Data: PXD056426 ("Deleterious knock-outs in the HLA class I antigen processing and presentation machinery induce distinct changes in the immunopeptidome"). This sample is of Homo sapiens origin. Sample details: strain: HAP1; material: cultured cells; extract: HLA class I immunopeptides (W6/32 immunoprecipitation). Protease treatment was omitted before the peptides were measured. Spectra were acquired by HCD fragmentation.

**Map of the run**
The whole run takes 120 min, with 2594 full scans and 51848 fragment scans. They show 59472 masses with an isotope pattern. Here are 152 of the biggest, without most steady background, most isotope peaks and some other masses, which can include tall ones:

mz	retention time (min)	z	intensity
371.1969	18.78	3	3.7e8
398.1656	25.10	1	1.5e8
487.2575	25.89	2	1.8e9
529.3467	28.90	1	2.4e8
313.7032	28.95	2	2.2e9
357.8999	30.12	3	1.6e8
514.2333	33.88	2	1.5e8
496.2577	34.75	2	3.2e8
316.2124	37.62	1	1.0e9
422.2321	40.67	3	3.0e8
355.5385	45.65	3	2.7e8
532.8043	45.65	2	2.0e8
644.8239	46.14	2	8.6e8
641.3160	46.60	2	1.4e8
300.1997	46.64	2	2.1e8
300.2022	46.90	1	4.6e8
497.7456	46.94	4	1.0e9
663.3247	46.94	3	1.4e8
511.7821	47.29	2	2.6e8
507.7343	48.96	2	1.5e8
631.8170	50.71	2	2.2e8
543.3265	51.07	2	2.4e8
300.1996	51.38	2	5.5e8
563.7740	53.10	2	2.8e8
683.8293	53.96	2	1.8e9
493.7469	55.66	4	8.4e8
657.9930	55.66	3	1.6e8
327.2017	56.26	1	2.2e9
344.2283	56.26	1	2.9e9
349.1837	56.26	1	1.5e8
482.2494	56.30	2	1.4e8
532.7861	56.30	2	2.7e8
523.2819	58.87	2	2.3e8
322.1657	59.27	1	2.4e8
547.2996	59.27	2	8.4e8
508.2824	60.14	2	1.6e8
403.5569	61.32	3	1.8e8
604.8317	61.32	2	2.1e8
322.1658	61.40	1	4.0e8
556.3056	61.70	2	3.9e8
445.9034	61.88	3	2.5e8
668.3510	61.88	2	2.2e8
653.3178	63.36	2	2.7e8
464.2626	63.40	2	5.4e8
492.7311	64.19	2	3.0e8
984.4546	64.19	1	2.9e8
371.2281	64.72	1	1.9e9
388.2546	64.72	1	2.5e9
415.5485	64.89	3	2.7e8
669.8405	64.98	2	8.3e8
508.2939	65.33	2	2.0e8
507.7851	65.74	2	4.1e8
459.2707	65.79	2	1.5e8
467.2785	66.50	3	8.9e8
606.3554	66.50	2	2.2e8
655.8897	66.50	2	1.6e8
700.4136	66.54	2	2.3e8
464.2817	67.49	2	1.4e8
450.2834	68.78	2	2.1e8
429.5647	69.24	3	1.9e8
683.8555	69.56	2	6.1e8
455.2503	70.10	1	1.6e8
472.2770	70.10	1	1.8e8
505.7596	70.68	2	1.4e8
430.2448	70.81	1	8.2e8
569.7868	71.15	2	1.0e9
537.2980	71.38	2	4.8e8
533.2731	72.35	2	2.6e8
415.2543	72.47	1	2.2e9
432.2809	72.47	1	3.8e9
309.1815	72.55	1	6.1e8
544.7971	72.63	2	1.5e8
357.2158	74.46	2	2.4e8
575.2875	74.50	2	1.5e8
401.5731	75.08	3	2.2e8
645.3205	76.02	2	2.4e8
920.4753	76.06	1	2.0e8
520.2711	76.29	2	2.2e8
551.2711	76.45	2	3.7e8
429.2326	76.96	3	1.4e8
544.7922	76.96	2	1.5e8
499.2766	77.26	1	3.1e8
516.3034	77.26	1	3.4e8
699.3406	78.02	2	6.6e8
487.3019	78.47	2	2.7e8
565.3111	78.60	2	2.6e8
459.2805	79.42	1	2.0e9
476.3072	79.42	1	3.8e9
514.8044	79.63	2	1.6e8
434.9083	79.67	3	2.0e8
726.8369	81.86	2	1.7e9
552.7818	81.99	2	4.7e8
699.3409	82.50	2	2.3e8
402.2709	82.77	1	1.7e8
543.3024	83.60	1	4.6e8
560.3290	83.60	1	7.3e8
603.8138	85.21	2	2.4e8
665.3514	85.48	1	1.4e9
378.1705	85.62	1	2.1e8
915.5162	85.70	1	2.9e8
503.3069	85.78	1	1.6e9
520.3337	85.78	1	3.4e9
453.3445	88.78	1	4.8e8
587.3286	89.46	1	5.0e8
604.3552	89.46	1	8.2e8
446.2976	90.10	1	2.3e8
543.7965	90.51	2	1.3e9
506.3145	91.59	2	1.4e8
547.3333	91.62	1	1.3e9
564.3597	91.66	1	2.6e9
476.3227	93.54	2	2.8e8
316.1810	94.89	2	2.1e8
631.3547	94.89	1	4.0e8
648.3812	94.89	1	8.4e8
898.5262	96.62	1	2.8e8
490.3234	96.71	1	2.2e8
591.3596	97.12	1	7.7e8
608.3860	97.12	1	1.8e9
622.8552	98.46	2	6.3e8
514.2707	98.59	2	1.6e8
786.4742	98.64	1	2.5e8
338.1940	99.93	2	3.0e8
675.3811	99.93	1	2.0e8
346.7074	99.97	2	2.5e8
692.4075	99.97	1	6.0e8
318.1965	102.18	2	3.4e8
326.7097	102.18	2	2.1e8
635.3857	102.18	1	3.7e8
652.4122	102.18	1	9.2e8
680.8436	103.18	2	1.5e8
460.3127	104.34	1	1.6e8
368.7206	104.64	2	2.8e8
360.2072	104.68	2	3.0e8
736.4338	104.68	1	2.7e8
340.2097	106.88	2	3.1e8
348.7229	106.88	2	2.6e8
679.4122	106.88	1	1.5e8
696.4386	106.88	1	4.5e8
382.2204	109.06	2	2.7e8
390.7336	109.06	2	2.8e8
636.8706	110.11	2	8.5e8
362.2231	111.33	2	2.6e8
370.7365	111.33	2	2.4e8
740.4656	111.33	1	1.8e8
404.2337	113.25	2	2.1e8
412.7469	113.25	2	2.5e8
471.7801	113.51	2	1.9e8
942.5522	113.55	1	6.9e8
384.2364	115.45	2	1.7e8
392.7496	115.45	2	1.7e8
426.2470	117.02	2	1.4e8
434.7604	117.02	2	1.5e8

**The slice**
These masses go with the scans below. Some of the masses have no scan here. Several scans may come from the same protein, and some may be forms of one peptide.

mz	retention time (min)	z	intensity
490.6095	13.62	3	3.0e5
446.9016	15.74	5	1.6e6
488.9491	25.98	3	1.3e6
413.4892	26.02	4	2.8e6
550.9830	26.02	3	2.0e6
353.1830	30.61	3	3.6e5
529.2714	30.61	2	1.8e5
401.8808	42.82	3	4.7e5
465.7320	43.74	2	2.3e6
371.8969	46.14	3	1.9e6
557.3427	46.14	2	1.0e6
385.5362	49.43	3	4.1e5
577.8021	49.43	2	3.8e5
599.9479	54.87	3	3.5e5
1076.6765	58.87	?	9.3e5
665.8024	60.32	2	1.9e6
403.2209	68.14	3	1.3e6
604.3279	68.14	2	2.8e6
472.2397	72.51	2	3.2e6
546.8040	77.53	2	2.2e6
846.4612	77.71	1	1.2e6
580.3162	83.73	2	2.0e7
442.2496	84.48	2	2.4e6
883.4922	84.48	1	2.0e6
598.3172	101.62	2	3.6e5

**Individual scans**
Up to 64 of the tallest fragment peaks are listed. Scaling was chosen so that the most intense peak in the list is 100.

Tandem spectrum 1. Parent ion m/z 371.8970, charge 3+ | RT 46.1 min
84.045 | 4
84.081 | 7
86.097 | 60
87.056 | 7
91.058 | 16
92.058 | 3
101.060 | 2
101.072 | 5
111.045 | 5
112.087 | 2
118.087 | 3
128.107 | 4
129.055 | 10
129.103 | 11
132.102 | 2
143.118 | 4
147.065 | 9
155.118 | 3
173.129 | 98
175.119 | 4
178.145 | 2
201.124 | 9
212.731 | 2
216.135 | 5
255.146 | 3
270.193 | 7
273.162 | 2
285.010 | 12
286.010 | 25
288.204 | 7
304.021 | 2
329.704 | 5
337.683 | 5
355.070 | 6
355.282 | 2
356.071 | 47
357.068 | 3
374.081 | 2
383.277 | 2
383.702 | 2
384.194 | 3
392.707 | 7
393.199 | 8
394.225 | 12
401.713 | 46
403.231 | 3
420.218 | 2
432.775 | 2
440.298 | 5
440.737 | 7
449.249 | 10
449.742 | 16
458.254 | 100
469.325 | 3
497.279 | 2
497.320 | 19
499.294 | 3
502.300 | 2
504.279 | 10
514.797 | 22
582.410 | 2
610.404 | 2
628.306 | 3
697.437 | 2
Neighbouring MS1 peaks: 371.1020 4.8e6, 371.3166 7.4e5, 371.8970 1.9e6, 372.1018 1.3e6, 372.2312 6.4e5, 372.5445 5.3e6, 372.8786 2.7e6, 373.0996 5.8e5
First choice: RLIGGISKGNV [0.99]
Fragment matches:
y1: 118.09
y5: 504.28
b2: 270.19
b3: 383.28
b4: 440.30
b5: 497.32
b6: 610.40
b7: 697.44
b9-H2O++: 432.78
a3: 355.28
a5: 469.33
a6: 582.41
imm(K-NH3): 84.08
imm(L/I): 86.10
imm(N): 87.06
imm(R-NH3): 112.09

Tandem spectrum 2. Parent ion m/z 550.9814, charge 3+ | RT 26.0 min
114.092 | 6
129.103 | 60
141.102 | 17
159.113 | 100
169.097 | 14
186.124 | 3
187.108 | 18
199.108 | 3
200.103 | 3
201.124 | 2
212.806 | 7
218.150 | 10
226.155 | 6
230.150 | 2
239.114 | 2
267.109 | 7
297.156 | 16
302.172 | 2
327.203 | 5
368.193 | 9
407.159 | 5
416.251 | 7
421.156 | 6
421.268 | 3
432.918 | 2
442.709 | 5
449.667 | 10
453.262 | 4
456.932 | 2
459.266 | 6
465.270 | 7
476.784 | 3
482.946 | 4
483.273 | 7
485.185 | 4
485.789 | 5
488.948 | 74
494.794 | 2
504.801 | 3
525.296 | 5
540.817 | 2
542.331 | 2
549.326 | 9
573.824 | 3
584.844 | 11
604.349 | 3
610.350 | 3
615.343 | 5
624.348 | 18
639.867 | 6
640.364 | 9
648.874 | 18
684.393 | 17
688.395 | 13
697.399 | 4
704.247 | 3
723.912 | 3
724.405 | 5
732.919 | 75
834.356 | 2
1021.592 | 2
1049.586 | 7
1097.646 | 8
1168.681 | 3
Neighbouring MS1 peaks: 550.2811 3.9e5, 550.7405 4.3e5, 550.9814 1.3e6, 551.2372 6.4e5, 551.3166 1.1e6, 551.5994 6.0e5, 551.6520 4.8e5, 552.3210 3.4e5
First choice: SVPAQAPKRTQAPTKA [0.98]
Fragment matches:
y2: 218.15
y4: 416.25
y6: 615.34
y10: 1097.65
y10++: 549.33
y11: 1168.68
y11++: 584.84
y12++: 648.87
y13++: 684.39
y14++: 732.92
y14+++: 488.95
b2: 187.11
y2-NH3: 201.12
y3-NH3: 302.17
y10-NH3++: 540.82
y12-H2O++: 639.87
y12-NH3++: 640.36
y14-H2O++: 723.91
y14-NH3++: 724.41
b2-H2O: 169.10
b9-H2O++: 459.27
b11-H2O++: 573.82
a2: 159.11
internal PT: 199.11
internal AQ: 200.10
internal PK: 226.16
internal TK: 230.15
internal PAQ: 297.16
internal PTK: 327.20
internal PAQA: 368.19

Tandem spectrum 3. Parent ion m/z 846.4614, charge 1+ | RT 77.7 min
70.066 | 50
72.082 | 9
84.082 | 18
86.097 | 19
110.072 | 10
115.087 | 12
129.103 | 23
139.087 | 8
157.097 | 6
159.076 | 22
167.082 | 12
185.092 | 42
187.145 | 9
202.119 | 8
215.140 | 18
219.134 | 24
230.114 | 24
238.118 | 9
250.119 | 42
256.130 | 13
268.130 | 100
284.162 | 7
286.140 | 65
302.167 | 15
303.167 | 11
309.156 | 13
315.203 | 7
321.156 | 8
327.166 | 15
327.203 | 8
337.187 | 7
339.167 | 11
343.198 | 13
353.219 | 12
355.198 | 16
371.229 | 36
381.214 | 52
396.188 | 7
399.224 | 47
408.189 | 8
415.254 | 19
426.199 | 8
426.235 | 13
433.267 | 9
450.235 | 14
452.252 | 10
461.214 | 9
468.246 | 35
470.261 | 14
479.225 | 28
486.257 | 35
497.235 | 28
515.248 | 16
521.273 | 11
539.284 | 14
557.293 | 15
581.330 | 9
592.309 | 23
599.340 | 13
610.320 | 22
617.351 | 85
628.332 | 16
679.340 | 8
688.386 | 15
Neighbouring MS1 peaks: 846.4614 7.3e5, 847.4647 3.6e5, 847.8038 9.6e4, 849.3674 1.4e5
First choice: SAAPSTLSL [0.99]
Fragment matches:
y2: 219.13
y4: 433.27
y6: 617.35
y7: 688.39
b2: 159.08
b3: 230.11
b4: 327.17
b6: 515.25
b7: 628.33
y4-H2O: 415.25
y6-H2O: 599.34
b4-H2O: 309.16
b5-H2O: 396.19
b6-H2O: 497.24
b7-H2O: 610.32
a3: 202.12
internal APS-H2O: 238.12
internal APS: 256.13
internal PST-H2O: 268.13
internal PST: 286.14
internal PSTL: 399.22
internal PSTLS: 486.26
imm(P): 70.07
imm(L/I): 86.10

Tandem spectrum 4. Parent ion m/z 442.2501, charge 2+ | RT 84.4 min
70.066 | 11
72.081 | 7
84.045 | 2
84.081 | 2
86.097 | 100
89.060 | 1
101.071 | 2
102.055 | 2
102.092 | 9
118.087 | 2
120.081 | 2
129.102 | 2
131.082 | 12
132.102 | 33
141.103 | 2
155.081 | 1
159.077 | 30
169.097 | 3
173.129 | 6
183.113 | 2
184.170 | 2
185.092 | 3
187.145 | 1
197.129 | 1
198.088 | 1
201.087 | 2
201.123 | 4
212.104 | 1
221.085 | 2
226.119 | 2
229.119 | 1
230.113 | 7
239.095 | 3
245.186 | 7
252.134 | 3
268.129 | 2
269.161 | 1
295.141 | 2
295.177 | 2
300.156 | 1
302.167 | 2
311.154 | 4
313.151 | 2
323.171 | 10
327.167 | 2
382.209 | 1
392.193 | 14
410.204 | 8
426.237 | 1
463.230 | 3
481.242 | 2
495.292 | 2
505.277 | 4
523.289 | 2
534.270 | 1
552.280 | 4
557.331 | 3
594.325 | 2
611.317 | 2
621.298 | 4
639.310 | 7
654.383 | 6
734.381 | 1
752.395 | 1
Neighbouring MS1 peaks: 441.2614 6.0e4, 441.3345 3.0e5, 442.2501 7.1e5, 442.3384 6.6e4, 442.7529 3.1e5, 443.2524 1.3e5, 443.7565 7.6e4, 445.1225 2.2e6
First choice: SAAPPGASLL [0.99]
Fragment matches:
y1: 132.10
y2: 245.19
y6: 557.33
y7: 654.38
b2: 159.08
b3: 230.11
b4: 327.17
b6: 481.24
b7: 552.28
b8: 639.31
b9: 752.40
b3-H2O: 212.10
b6-H2O: 463.23
b7-H2O: 534.27
b8-H2O: 621.30
b9-H2O: 734.38
a2: 131.08
a8: 611.32
internal AP-CO: 141.10
internal PG: 155.08
internal AP: 169.10
internal SL-CO: 173.13
internal SL-H2O: 183.11
internal SL: 201.12
internal PGA: 226.12
internal PPG: 252.13
internal PGAS: 313.15
internal APPG: 323.17
internal PPGAS: 410.20
internal PGASL: 426.24
internal PPGASL: 523.29
imm(P): 70.07
imm(L/I): 86.10

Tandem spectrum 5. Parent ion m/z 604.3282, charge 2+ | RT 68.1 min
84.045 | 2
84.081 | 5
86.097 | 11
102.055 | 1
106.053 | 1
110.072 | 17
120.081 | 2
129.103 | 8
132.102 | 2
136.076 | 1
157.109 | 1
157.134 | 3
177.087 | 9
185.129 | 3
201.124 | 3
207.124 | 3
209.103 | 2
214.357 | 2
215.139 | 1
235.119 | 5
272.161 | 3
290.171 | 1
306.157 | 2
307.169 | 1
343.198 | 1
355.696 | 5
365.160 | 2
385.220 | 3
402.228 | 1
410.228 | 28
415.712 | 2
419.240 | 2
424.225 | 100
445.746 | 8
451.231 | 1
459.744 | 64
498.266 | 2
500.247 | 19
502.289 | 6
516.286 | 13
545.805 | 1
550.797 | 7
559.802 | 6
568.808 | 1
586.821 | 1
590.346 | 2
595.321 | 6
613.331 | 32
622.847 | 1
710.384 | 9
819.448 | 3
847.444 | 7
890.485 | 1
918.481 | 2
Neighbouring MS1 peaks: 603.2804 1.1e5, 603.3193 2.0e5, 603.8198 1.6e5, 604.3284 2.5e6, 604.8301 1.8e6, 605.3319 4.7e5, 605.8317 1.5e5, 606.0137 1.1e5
First choice: RLDDLPHALSA [0.99]
Fragment matches:
y2: 177.09
y3: 290.17
y5: 498.27
y6: 595.32
b3: 385.22
b4: 500.25
b5: 613.33
b5++: 307.17
b6: 710.38
b6++: 355.70
b7: 847.44
b7++: 424.23
b8: 918.48
b8++: 459.74
b9++: 516.29
b10++: 559.80
y3-H2O: 272.16
y4-H2O: 343.20
b7-NH3++: 415.71
b8-NH3++: 451.23
b10-H2O++: 550.80
a7: 819.45
a8: 890.49
internal AL-CO: 157.13
internal AL: 185.13
internal LS: 201.12
internal PH-CO: 207.12
internal HA: 209.10
internal PH: 235.12
internal PHA: 306.16
internal LPHA: 419.24
imm(L/I): 86.10
imm(H): 110.07

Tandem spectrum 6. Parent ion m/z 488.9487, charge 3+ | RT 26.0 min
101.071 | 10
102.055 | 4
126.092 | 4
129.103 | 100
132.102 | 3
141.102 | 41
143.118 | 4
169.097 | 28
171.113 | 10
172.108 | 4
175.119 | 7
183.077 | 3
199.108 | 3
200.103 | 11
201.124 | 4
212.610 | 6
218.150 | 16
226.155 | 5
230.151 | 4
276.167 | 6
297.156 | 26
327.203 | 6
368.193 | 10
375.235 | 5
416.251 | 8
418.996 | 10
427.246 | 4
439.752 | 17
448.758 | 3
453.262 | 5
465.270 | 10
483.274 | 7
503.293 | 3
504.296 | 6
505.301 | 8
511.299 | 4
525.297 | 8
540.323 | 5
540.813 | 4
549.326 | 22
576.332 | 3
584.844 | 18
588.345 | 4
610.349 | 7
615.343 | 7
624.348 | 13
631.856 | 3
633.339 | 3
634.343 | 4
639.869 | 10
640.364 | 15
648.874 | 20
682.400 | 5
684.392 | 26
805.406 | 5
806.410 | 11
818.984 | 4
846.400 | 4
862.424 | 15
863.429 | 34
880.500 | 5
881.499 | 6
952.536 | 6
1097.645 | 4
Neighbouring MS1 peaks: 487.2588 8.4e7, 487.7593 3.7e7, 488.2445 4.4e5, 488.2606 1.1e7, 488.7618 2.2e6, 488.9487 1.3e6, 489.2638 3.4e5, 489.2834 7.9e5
Compared with scan 2, this peptide measures about 186.10 Da lighter. Recurring here: that scan's y2, y4, y6, y10, y10++, y11++, y12++ and y13++.
First choice: PAQAPKRTQAPTKA [0.99]
Fragment matches:
y2: 218.15
y4: 416.25
y6: 615.34
y10: 1097.65
y10++: 549.33
y11++: 584.84
y12++: 648.87
y13++: 684.39
b2: 169.10
b3: 297.16
b4: 368.19
b10++: 525.30
b12++: 624.35
y2-NH3: 201.12
y10-H2O++: 540.32
y10-NH3++: 540.81
y11-NH3++: 576.33
y12-H2O++: 639.87
y12-NH3++: 640.36
a2: 141.10
precursor-NH3+++: 483.27
internal PT-CO: 171.11
internal AQ-CO: 172.11
internal PT: 199.11
internal AQ: 200.10
internal PK: 226.16
internal TK: 230.15
internal PTK: 327.20
internal PKRTQA: 682.40
imm(Q): 101.07

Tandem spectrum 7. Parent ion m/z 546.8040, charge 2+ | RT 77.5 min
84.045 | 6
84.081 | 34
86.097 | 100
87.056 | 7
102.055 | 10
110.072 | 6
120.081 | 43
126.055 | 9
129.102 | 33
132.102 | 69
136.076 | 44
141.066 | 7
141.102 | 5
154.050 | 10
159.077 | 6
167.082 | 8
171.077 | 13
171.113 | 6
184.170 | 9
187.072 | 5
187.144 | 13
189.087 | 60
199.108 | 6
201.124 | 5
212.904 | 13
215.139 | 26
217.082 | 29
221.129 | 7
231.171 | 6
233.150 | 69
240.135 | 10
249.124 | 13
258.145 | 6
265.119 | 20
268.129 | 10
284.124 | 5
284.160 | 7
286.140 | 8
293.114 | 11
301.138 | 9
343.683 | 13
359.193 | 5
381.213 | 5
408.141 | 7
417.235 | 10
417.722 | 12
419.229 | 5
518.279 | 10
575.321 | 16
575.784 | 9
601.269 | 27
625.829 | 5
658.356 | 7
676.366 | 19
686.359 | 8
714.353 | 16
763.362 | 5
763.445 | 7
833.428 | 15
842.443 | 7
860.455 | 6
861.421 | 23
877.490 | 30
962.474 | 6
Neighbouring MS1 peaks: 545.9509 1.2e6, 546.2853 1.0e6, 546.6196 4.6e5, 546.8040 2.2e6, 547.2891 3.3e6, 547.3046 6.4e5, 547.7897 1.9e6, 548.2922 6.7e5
First choice: KEFGITPSTL [0.99]
Fragment matches:
y1: 132.10
y2: 233.15
y4: 417.24
y5: 518.28
b2: 258.15
b5: 575.32
b6: 676.37
b8: 860.46
y2-H2O: 215.14
b2-H2O: 240.14
b6-H2O: 658.36
b8-H2O: 842.44
internal TPS-H2O: 268.13
internal TPS: 286.14
internal FGIT: 419.23
imm(E-H2O): 84.05
imm(K-NH3): 84.08
imm(L/I): 86.10
imm(E): 102.06
imm(F): 120.08
Probably mixed in: SENNRIFTL (2+, m/z 547.29): b2 217.08, b5 601.27, b6 714.35, y6 763.45, b7 861.42, y7 877.49, b8 962.47

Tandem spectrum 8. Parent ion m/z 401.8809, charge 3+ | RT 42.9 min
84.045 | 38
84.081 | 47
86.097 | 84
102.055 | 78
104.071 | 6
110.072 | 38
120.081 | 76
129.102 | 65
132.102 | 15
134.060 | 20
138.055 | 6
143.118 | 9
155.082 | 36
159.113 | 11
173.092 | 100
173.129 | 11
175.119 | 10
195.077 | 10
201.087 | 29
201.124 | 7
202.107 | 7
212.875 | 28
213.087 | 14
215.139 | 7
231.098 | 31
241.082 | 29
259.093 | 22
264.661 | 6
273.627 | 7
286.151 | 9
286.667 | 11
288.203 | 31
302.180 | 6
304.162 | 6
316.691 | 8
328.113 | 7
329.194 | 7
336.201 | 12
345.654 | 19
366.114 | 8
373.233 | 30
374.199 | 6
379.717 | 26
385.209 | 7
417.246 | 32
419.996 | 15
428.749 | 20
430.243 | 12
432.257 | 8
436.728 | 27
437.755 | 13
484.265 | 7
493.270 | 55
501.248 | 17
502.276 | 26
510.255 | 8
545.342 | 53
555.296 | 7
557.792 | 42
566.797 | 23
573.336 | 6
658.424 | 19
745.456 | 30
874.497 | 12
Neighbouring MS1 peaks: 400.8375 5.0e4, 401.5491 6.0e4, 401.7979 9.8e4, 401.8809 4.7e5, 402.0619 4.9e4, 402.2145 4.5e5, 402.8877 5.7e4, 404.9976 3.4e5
First choice: AEEESLKERL [0.99]
Fragment matches:
y1: 132.10
y2: 288.20
y3: 417.25
y4: 545.34
y5: 658.42
y6: 745.46
y6++: 373.23
y7: 874.50
y7++: 437.76
y8++: 502.28
y9++: 566.80
b2: 201.09
y4-NH3++: 264.66
y7-H2O++: 428.75
y8-H2O++: 493.27
y9-H2O++: 557.79
a2: 173.09
internal SL-CO: 173.13
internal SL: 201.12
internal EE-CO: 231.10
internal EE-H2O: 241.08
internal EE: 259.09
internal ER: 286.15
imm(E-H2O): 84.05
imm(K-NH3): 84.08
imm(L/I): 86.10
imm(E): 102.06

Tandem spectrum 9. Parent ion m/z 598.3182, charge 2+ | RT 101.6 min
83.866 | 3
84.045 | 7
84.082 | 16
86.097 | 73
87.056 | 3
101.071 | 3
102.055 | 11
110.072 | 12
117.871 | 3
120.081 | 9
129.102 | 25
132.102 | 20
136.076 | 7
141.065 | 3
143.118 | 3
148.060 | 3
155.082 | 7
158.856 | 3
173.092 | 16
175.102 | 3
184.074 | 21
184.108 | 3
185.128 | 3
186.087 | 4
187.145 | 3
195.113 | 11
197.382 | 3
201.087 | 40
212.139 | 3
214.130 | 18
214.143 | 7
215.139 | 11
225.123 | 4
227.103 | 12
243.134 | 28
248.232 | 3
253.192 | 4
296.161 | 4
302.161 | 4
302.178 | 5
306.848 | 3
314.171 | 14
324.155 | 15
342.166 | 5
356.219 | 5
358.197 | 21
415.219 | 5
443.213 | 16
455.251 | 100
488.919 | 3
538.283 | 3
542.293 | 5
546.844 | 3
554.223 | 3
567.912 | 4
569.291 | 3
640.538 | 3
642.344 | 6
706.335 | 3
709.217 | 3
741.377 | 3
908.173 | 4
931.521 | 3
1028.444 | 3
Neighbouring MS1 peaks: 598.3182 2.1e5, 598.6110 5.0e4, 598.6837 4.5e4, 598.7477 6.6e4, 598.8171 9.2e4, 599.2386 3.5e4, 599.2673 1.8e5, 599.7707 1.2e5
First choice: AELEIANPPEL [0.99]
Fragment matches:
y1: 132.10
y3: 358.20
y4: 455.25
y5: 569.29
b2: 201.09
b3: 314.17
b4: 443.21
b7: 741.38
y2-H2O: 243.13
b3-H2O: 296.16
b5-H2O: 538.28
a2: 173.09
a4: 415.22
internal IA: 185.13
internal AN: 186.09
internal PP: 195.11
internal PE: 227.10
internal PPE: 324.16
internal LEI: 356.22
imm(E-H2O): 84.05
imm(L/I): 86.10
imm(N): 87.06
imm(E): 102.06

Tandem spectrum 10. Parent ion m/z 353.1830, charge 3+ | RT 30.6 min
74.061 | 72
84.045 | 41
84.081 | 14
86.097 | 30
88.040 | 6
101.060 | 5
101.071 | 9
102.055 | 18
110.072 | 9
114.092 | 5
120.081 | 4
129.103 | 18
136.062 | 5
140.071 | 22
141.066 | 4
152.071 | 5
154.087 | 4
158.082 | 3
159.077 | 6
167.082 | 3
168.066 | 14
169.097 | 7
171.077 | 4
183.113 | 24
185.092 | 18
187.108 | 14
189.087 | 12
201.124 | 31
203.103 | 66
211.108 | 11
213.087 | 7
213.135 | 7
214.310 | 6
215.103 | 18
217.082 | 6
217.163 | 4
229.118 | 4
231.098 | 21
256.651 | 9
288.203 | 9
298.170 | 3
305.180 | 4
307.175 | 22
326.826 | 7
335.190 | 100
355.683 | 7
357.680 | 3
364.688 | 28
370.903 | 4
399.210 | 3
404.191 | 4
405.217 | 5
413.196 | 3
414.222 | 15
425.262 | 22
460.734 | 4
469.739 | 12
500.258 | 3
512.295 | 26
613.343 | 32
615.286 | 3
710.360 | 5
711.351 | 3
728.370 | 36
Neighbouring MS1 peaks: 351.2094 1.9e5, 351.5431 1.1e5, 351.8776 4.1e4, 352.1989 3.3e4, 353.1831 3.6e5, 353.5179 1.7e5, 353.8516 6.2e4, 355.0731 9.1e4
First choice: TEVDTSHRL [0.99]
Fragment matches:
y2: 288.20
y3: 425.26
y3++: 213.14
y4: 512.30
y4++: 256.65
y5: 613.34
y5++: 307.18
y6: 728.37
y6++: 364.69
y7++: 414.22
b2: 231.10
y1-H2O: 114.09
y5-H2O++: 298.17
y6-H2O: 710.36
y6-H2O++: 355.68
y7-H2O++: 405.22
y8-H2O++: 469.74
b2-H2O: 213.09
a1: 74.06
a2: 203.10
internal TS-H2O: 171.08
internal VD-CO: 187.11
internal TS: 189.09
internal EV-CO: 201.12
internal EV-H2O: 211.11
internal VD: 215.10
internal DT: 217.08
internal EV: 229.12
imm(E-H2O): 84.05
imm(L/I): 86.10
imm(D): 88.04
imm(E): 102.06
imm(H): 110.07

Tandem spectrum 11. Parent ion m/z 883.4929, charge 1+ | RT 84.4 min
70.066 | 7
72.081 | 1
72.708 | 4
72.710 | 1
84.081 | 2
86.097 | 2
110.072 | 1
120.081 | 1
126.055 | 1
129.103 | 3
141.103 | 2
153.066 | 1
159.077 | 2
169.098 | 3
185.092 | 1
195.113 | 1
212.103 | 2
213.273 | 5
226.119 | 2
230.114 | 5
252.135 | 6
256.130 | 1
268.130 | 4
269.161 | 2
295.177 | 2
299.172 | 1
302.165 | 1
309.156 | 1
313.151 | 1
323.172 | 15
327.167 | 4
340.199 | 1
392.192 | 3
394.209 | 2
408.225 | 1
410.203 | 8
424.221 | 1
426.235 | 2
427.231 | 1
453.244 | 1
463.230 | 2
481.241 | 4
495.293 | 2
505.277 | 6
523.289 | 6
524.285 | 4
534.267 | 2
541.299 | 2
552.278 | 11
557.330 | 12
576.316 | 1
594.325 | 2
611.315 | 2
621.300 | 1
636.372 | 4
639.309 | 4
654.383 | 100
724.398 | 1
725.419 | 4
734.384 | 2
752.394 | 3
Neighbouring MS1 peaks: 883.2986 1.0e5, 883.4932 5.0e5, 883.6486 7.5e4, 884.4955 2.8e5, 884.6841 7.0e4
The same neutral mass as scan 4, in a different charge state and at about the same time. The peaks in common include scan 4's b3, b4, b6, b7, b8, b9, y6 and y7.
First choice: SAAPPGASLL [0.99]
Fragment matches:
y6: 557.33
y7: 654.38
y8: 725.42
b2: 159.08
b3: 230.11
b4: 327.17
b5: 424.22
b6: 481.24
b7: 552.28
b8: 639.31
b9: 752.39
y7-H2O: 636.37
b6-H2O: 463.23
b7-H2O: 534.27
b8-H2O: 621.30
b9-H2O: 734.38
a4: 299.17
a6: 453.24
a7: 524.29
a8: 611.32
a9: 724.40
internal AP-CO: 141.10
internal AP: 169.10
internal PP: 195.11
internal PGA: 226.12
internal PPG: 252.14
internal PGAS: 313.15
internal APPG: 323.17
internal PPGAS: 410.20
internal PGASL: 426.24
internal PPGASL: 523.29
imm(P): 70.07
imm(L/I): 86.10

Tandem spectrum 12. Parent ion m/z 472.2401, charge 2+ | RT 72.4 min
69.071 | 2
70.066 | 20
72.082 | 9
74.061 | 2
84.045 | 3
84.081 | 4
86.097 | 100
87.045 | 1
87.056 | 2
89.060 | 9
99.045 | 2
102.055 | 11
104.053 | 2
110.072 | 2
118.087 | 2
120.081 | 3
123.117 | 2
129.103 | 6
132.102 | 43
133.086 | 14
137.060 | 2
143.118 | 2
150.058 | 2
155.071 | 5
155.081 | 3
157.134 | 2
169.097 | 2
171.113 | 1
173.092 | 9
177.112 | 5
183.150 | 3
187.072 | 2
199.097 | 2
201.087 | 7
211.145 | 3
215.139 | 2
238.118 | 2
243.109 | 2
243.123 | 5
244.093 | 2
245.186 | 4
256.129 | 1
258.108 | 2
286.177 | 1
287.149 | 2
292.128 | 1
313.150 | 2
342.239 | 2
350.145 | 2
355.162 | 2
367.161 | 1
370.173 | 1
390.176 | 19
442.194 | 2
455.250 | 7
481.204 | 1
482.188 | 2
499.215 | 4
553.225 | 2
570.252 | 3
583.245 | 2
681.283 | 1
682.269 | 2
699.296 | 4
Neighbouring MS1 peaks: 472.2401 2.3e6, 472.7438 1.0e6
First choice: AEGPTNEIL [0.85]; QEPQSELL [0.05]
Fragment matches (best match):
y1: 132.10
y2: 245.19
b2: 201.09
b3: 258.11
b4: 355.16
b6: 570.25
b7: 699.30
b6-NH3: 553.23
b7-H2O: 681.28
b7-NH3: 682.27
a2: 173.09
internal GP: 155.08
internal EG: 187.07
internal GPT-H2O: 238.12
internal NE: 244.09
internal GPT: 256.13
internal PTN: 313.15
internal GPTN: 370.17
internal PTNE: 442.19
imm(P): 70.07
imm(T): 74.06
imm(E-H2O): 84.05
imm(L/I): 86.10
imm(N): 87.06
imm(E): 102.06

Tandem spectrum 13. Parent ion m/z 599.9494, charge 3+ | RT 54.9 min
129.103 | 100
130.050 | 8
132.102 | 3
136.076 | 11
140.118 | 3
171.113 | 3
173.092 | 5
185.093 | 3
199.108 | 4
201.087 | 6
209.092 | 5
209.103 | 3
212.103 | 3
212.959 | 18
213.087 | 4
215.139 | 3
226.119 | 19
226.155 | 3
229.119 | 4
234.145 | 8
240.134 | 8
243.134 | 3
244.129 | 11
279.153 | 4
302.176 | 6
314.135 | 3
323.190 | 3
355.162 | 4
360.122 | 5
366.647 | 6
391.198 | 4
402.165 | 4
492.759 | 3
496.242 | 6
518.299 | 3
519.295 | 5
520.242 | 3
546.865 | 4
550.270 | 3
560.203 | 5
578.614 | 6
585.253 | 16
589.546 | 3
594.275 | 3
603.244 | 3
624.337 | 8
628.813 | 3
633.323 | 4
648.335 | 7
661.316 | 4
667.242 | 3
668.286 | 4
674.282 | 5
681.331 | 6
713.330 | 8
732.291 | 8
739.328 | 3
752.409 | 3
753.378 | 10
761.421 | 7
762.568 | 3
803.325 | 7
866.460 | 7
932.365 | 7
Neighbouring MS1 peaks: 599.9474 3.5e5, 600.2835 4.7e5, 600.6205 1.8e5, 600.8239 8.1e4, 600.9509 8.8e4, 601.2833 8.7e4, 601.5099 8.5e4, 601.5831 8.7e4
First choice: no confident match

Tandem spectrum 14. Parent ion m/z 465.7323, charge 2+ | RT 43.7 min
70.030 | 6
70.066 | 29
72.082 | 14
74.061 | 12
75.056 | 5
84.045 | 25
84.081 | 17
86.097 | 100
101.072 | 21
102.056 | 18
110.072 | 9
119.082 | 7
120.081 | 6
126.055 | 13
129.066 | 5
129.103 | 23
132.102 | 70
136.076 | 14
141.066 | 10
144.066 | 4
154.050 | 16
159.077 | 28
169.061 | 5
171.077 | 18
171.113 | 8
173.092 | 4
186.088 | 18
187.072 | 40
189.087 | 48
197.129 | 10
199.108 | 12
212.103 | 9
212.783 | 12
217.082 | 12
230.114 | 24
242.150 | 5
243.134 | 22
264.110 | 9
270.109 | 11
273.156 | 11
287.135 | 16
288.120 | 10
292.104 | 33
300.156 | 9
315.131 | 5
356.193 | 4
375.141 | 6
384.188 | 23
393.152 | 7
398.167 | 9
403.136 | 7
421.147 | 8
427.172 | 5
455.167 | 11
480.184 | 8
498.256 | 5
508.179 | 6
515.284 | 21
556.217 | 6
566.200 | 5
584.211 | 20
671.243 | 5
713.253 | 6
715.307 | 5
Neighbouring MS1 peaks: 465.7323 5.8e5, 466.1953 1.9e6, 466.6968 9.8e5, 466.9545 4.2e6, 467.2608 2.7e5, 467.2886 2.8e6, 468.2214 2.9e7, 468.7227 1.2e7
First choice: GETQPTGQI [0.98]
Fragment matches:
y1: 132.10
y5: 515.28
b2: 187.07
b3: 288.12
y2-H2O: 242.15
y2-NH3: 243.13
y3-NH3: 300.16
y5-NH3: 498.26
b2-H2O: 169.06
b3-H2O: 270.11
b4-H2O: 398.17
a2: 159.08
internal TGQ: 287.14
internal QPTG: 384.19
imm(P): 70.07
imm(T): 74.06
imm(E-H2O): 84.05
imm(L/I): 86.10
imm(Q): 101.07
imm(E): 102.06

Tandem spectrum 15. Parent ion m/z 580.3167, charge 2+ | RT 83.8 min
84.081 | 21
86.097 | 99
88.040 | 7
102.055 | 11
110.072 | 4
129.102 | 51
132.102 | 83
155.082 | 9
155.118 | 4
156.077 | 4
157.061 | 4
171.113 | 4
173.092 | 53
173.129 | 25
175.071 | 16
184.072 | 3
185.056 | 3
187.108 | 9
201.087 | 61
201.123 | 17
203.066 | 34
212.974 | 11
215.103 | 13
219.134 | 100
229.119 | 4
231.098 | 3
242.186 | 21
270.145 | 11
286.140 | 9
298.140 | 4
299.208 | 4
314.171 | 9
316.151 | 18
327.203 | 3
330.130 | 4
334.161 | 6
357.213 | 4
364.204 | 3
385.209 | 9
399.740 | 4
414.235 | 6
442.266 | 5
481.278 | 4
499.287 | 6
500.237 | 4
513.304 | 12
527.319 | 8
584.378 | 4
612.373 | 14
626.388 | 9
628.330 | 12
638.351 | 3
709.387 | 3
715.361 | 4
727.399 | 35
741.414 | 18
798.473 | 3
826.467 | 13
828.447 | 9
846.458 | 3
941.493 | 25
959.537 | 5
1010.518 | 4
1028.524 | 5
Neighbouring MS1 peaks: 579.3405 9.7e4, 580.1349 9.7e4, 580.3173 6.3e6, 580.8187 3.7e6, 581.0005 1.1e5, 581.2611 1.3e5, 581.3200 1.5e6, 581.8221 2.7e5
First choice: AELKGLDVDSL [0.99]
Fragment matches:
y1: 132.10
y2: 219.13
y3: 334.16
y8: 846.46
y9: 959.54
b2: 201.09
b3: 314.17
b4: 442.27
b5: 499.29
b6: 612.37
b7: 727.40
b7++: 364.20
b8: 826.47
b9: 941.49
b10: 1028.52
y2-H2O: 201.12
y3-H2O: 316.15
y8-H2O: 828.45
b5-H2O: 481.28
b7-H2O: 709.39
b10-H2O: 1010.52
a2: 173.09
a6: 584.38
a8: 798.47
internal GL: 171.11
internal DS-CO: 175.07
internal DS-H2O: 185.06
internal DV-CO: 187.11
internal DS: 203.07
internal DV: 215.10
internal LD: 229.12
internal LK: 242.19
internal GLD: 286.14
internal LKG: 299.21
internal DVD: 330.13
internal GLDV: 385.21
internal KGLD: 414.24
imm(K-NH3): 84.08
imm(L/I): 86.10
imm(D): 88.04
imm(E): 102.06

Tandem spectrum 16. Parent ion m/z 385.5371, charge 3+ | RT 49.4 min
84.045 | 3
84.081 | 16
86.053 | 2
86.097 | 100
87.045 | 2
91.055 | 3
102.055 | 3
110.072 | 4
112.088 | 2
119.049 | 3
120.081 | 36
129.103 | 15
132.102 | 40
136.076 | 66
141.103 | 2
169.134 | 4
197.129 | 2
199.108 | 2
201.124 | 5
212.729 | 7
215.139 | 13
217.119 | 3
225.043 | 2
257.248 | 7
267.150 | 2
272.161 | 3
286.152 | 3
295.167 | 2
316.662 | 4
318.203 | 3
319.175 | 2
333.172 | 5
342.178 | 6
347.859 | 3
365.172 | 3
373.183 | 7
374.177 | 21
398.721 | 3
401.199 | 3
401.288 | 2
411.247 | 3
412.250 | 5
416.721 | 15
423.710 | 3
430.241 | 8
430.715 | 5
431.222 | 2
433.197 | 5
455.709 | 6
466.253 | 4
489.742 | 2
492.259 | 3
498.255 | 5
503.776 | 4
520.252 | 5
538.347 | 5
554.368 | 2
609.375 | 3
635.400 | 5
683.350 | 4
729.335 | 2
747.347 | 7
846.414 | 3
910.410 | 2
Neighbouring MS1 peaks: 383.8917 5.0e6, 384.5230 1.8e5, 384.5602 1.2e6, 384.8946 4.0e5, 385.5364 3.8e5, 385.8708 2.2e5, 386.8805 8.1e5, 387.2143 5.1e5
First choice: REKM[+15.9949]ADIYL [0.98]
Fragment matches:
y1: 132.10
y2: 295.17
b2: 286.15
b5++: 316.66
b6: 747.35
b6++: 374.18
b7++: 430.72
b6-CH4SO: 683.35
b6-H2O: 729.34
b6-H2O++: 365.17
imm(E-H2O): 84.05
imm(K-NH3): 84.08
imm(L/I): 86.10
imm(E): 102.06
imm(R-NH3): 112.09
imm(Y): 136.08

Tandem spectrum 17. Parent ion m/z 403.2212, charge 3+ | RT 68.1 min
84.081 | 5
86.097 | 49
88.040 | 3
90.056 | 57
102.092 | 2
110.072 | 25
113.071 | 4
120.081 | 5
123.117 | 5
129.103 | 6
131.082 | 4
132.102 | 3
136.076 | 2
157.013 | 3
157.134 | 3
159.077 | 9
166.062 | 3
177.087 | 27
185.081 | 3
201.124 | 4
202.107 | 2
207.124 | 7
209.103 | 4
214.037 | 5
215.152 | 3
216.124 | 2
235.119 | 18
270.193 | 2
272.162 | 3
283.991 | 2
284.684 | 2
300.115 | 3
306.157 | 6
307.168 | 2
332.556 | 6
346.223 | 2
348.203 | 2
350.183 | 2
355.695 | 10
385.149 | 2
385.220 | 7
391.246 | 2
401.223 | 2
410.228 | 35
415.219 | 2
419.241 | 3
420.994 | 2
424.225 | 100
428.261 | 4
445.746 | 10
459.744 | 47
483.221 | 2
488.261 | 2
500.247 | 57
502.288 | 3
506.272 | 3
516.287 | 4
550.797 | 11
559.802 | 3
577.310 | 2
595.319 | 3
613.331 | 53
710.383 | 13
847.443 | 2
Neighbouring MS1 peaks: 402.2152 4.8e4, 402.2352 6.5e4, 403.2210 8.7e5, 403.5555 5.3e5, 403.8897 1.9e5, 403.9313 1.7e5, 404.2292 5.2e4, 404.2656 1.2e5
The same neutral mass as scan 5, at another charge and at about the same time. Shared peaks include scan 5's b6++, b7, b7++, b8++, b9++, b10++, y2 and y6.
First choice: RLDDLPHALSA [0.99]
Fragment matches:
y1: 90.06
y2: 177.09
y6: 595.32
b2: 270.19
b3: 385.22
b4: 500.25
b5: 613.33
b5++: 307.17
b6: 710.38
b6++: 355.70
b7: 847.44
b7++: 424.23
b8++: 459.74
b9++: 516.29
b10++: 559.80
y2-H2O: 159.08
y3-H2O: 272.16
y6-H2O: 577.31
b4-NH3: 483.22
b7-H2O++: 415.22
b10-H2O++: 550.80
internal LS: 201.12
internal PH-CO: 207.12
internal HA: 209.10
internal PH: 235.12
internal PHA: 306.16
internal LPH: 348.20
internal LPHA: 419.24
internal PHALS: 506.27
imm(L/I): 86.10
imm(D): 88.04
imm(H): 110.07

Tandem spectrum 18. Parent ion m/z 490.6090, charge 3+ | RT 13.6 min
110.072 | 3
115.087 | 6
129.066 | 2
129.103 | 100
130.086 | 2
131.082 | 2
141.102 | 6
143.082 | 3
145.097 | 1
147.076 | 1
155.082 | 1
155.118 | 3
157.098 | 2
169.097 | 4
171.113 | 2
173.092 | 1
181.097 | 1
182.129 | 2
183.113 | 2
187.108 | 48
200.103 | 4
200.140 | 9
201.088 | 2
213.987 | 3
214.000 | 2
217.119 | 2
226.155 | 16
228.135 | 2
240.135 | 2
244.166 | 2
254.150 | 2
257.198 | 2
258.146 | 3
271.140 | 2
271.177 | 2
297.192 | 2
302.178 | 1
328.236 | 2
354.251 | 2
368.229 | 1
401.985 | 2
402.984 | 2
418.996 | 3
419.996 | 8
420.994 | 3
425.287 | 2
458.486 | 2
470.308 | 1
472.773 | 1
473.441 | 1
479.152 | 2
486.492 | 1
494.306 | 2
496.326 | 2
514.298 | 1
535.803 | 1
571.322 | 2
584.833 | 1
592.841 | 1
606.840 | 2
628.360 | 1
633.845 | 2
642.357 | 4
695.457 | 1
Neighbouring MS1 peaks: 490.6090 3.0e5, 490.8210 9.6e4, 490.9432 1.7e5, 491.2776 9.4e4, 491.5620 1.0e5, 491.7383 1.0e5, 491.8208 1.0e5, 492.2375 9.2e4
First choice: AKAKDQTKAQAAAPA [0.99]
Fragment matches:
y2: 187.11
y3: 258.15
b2: 200.14
b3: 271.18
b5: 514.30
b6: 642.36
b10++: 535.80
b11++: 571.32
b12++: 606.84
y2-H2O: 169.10
y3-H2O: 240.14
b2-H2O: 182.13
b2-NH3: 183.11
b3-NH3: 254.15
b13-NH3++: 633.85
internal AQA: 271.14
internal KAK: 328.24

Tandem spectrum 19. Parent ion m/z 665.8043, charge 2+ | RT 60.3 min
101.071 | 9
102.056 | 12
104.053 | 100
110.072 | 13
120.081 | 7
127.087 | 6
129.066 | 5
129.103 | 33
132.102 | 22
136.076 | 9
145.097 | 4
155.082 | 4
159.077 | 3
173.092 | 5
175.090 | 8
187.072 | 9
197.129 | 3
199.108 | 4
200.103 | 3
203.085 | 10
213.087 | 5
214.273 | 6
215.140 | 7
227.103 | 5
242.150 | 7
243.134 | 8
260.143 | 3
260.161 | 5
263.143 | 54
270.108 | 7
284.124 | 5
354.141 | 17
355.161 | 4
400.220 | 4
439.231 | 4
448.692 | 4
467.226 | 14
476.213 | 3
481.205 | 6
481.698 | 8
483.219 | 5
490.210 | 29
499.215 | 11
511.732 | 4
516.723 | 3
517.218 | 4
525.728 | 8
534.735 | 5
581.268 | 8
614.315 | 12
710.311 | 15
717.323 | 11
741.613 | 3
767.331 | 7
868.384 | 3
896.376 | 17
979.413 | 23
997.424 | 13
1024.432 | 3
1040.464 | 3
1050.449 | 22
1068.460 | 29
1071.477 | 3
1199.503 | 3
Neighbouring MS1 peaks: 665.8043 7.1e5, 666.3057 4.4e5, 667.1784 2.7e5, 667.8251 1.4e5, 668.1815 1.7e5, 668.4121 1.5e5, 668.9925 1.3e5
First choice: SEHINEGETAML [0.99]
Fragment matches:
y1: 132.10
y2: 263.14
b3: 354.14
b4: 467.23
b5: 581.27
b6: 710.31
b7: 767.33
b8: 896.38
b8++: 448.69
b9: 997.42
b9++: 499.22
b10: 1068.46
b10++: 534.74
b11: 1199.50
b9-H2O: 979.41
b9-H2O++: 490.21
b10-H2O: 1050.45
b10-H2O++: 525.73
a4: 439.23
a8: 868.38
a10: 1040.46
internal TA-CO: 145.10
internal TA-H2O: 155.08
internal EG-CO: 159.08
internal TA: 173.09
internal AM-CO: 175.09
internal EG: 187.07
internal AM: 203.09
imm(E): 102.06
imm(M): 104.05
imm(H): 110.07

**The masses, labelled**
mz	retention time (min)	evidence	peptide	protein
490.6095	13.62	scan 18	AKAKDQTKAQAAAPA	RPL29
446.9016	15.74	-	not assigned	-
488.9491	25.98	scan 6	PAQAPKRTQAPTKA	RPL29
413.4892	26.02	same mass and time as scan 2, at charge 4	SVPAQAPKRTQAPTKA	RPL29
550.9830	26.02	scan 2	SVPAQAPKRTQAPTKA	RPL29
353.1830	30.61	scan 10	TEVDTSHRL	TTC21B
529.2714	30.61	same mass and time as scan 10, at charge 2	TEVDTSHRL	TTC21B
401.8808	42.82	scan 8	AEEESLKERL	PRC1
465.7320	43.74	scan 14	GETQPTGQI	SAMHD1
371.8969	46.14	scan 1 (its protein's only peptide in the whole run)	RLIGGISKGNV	MFSD10 (rests on one peptide)
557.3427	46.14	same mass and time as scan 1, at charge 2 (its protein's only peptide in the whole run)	RLIGGISKGNV	MFSD10 (rests on one peptide)
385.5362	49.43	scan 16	REKM[+15.9949]ADIYL	TTC21B
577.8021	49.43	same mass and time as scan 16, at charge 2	REKM[+15.9949]ADIYL	TTC21B
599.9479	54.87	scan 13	not assigned	-
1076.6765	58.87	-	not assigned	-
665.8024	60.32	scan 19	SEHINEGETAML	BSG
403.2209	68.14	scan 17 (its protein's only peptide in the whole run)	RLDDLPHALSA	HBQ1 (or a close relative) (rests on one peptide)
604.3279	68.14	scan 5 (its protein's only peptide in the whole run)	RLDDLPHALSA	HBQ1 (or a close relative) (rests on one peptide)
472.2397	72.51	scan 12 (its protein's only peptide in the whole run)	AEGPTNEIL	THSD4 (rests on one peptide)
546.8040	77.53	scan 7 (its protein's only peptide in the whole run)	KEFGITPSTL	TIGD6 (rests on one peptide)
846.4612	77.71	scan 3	SAAPSTLSL	AR
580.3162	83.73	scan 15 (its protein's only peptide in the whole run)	AELKGLDVDSL	RPL17 (rests on one peptide)
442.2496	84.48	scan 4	SAAPPGASLL	AR
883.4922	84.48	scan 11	SAAPPGASLL	AR
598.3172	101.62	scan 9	AELEIANPPEL	KDM3A

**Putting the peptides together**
- Scans 2, 6 and 18: 3 peptides of Large ribosomal subunit protein eL29 (RPL29, P47914). These scans cover residues 127-157 of its 159 residues.
- Scans 3, 4 and 11: 2 peptides of Androgen receptor (AR, P10275). These scans cover residues 46-55 and 158-166 of its 920 residues.
- Scans 10 and 16: 2 peptides of Tetratricopeptide repeat protein 21B (TTC21B, Q7Z4L5). These scans cover residues 609-617 and 691-699 of its 1316 residues.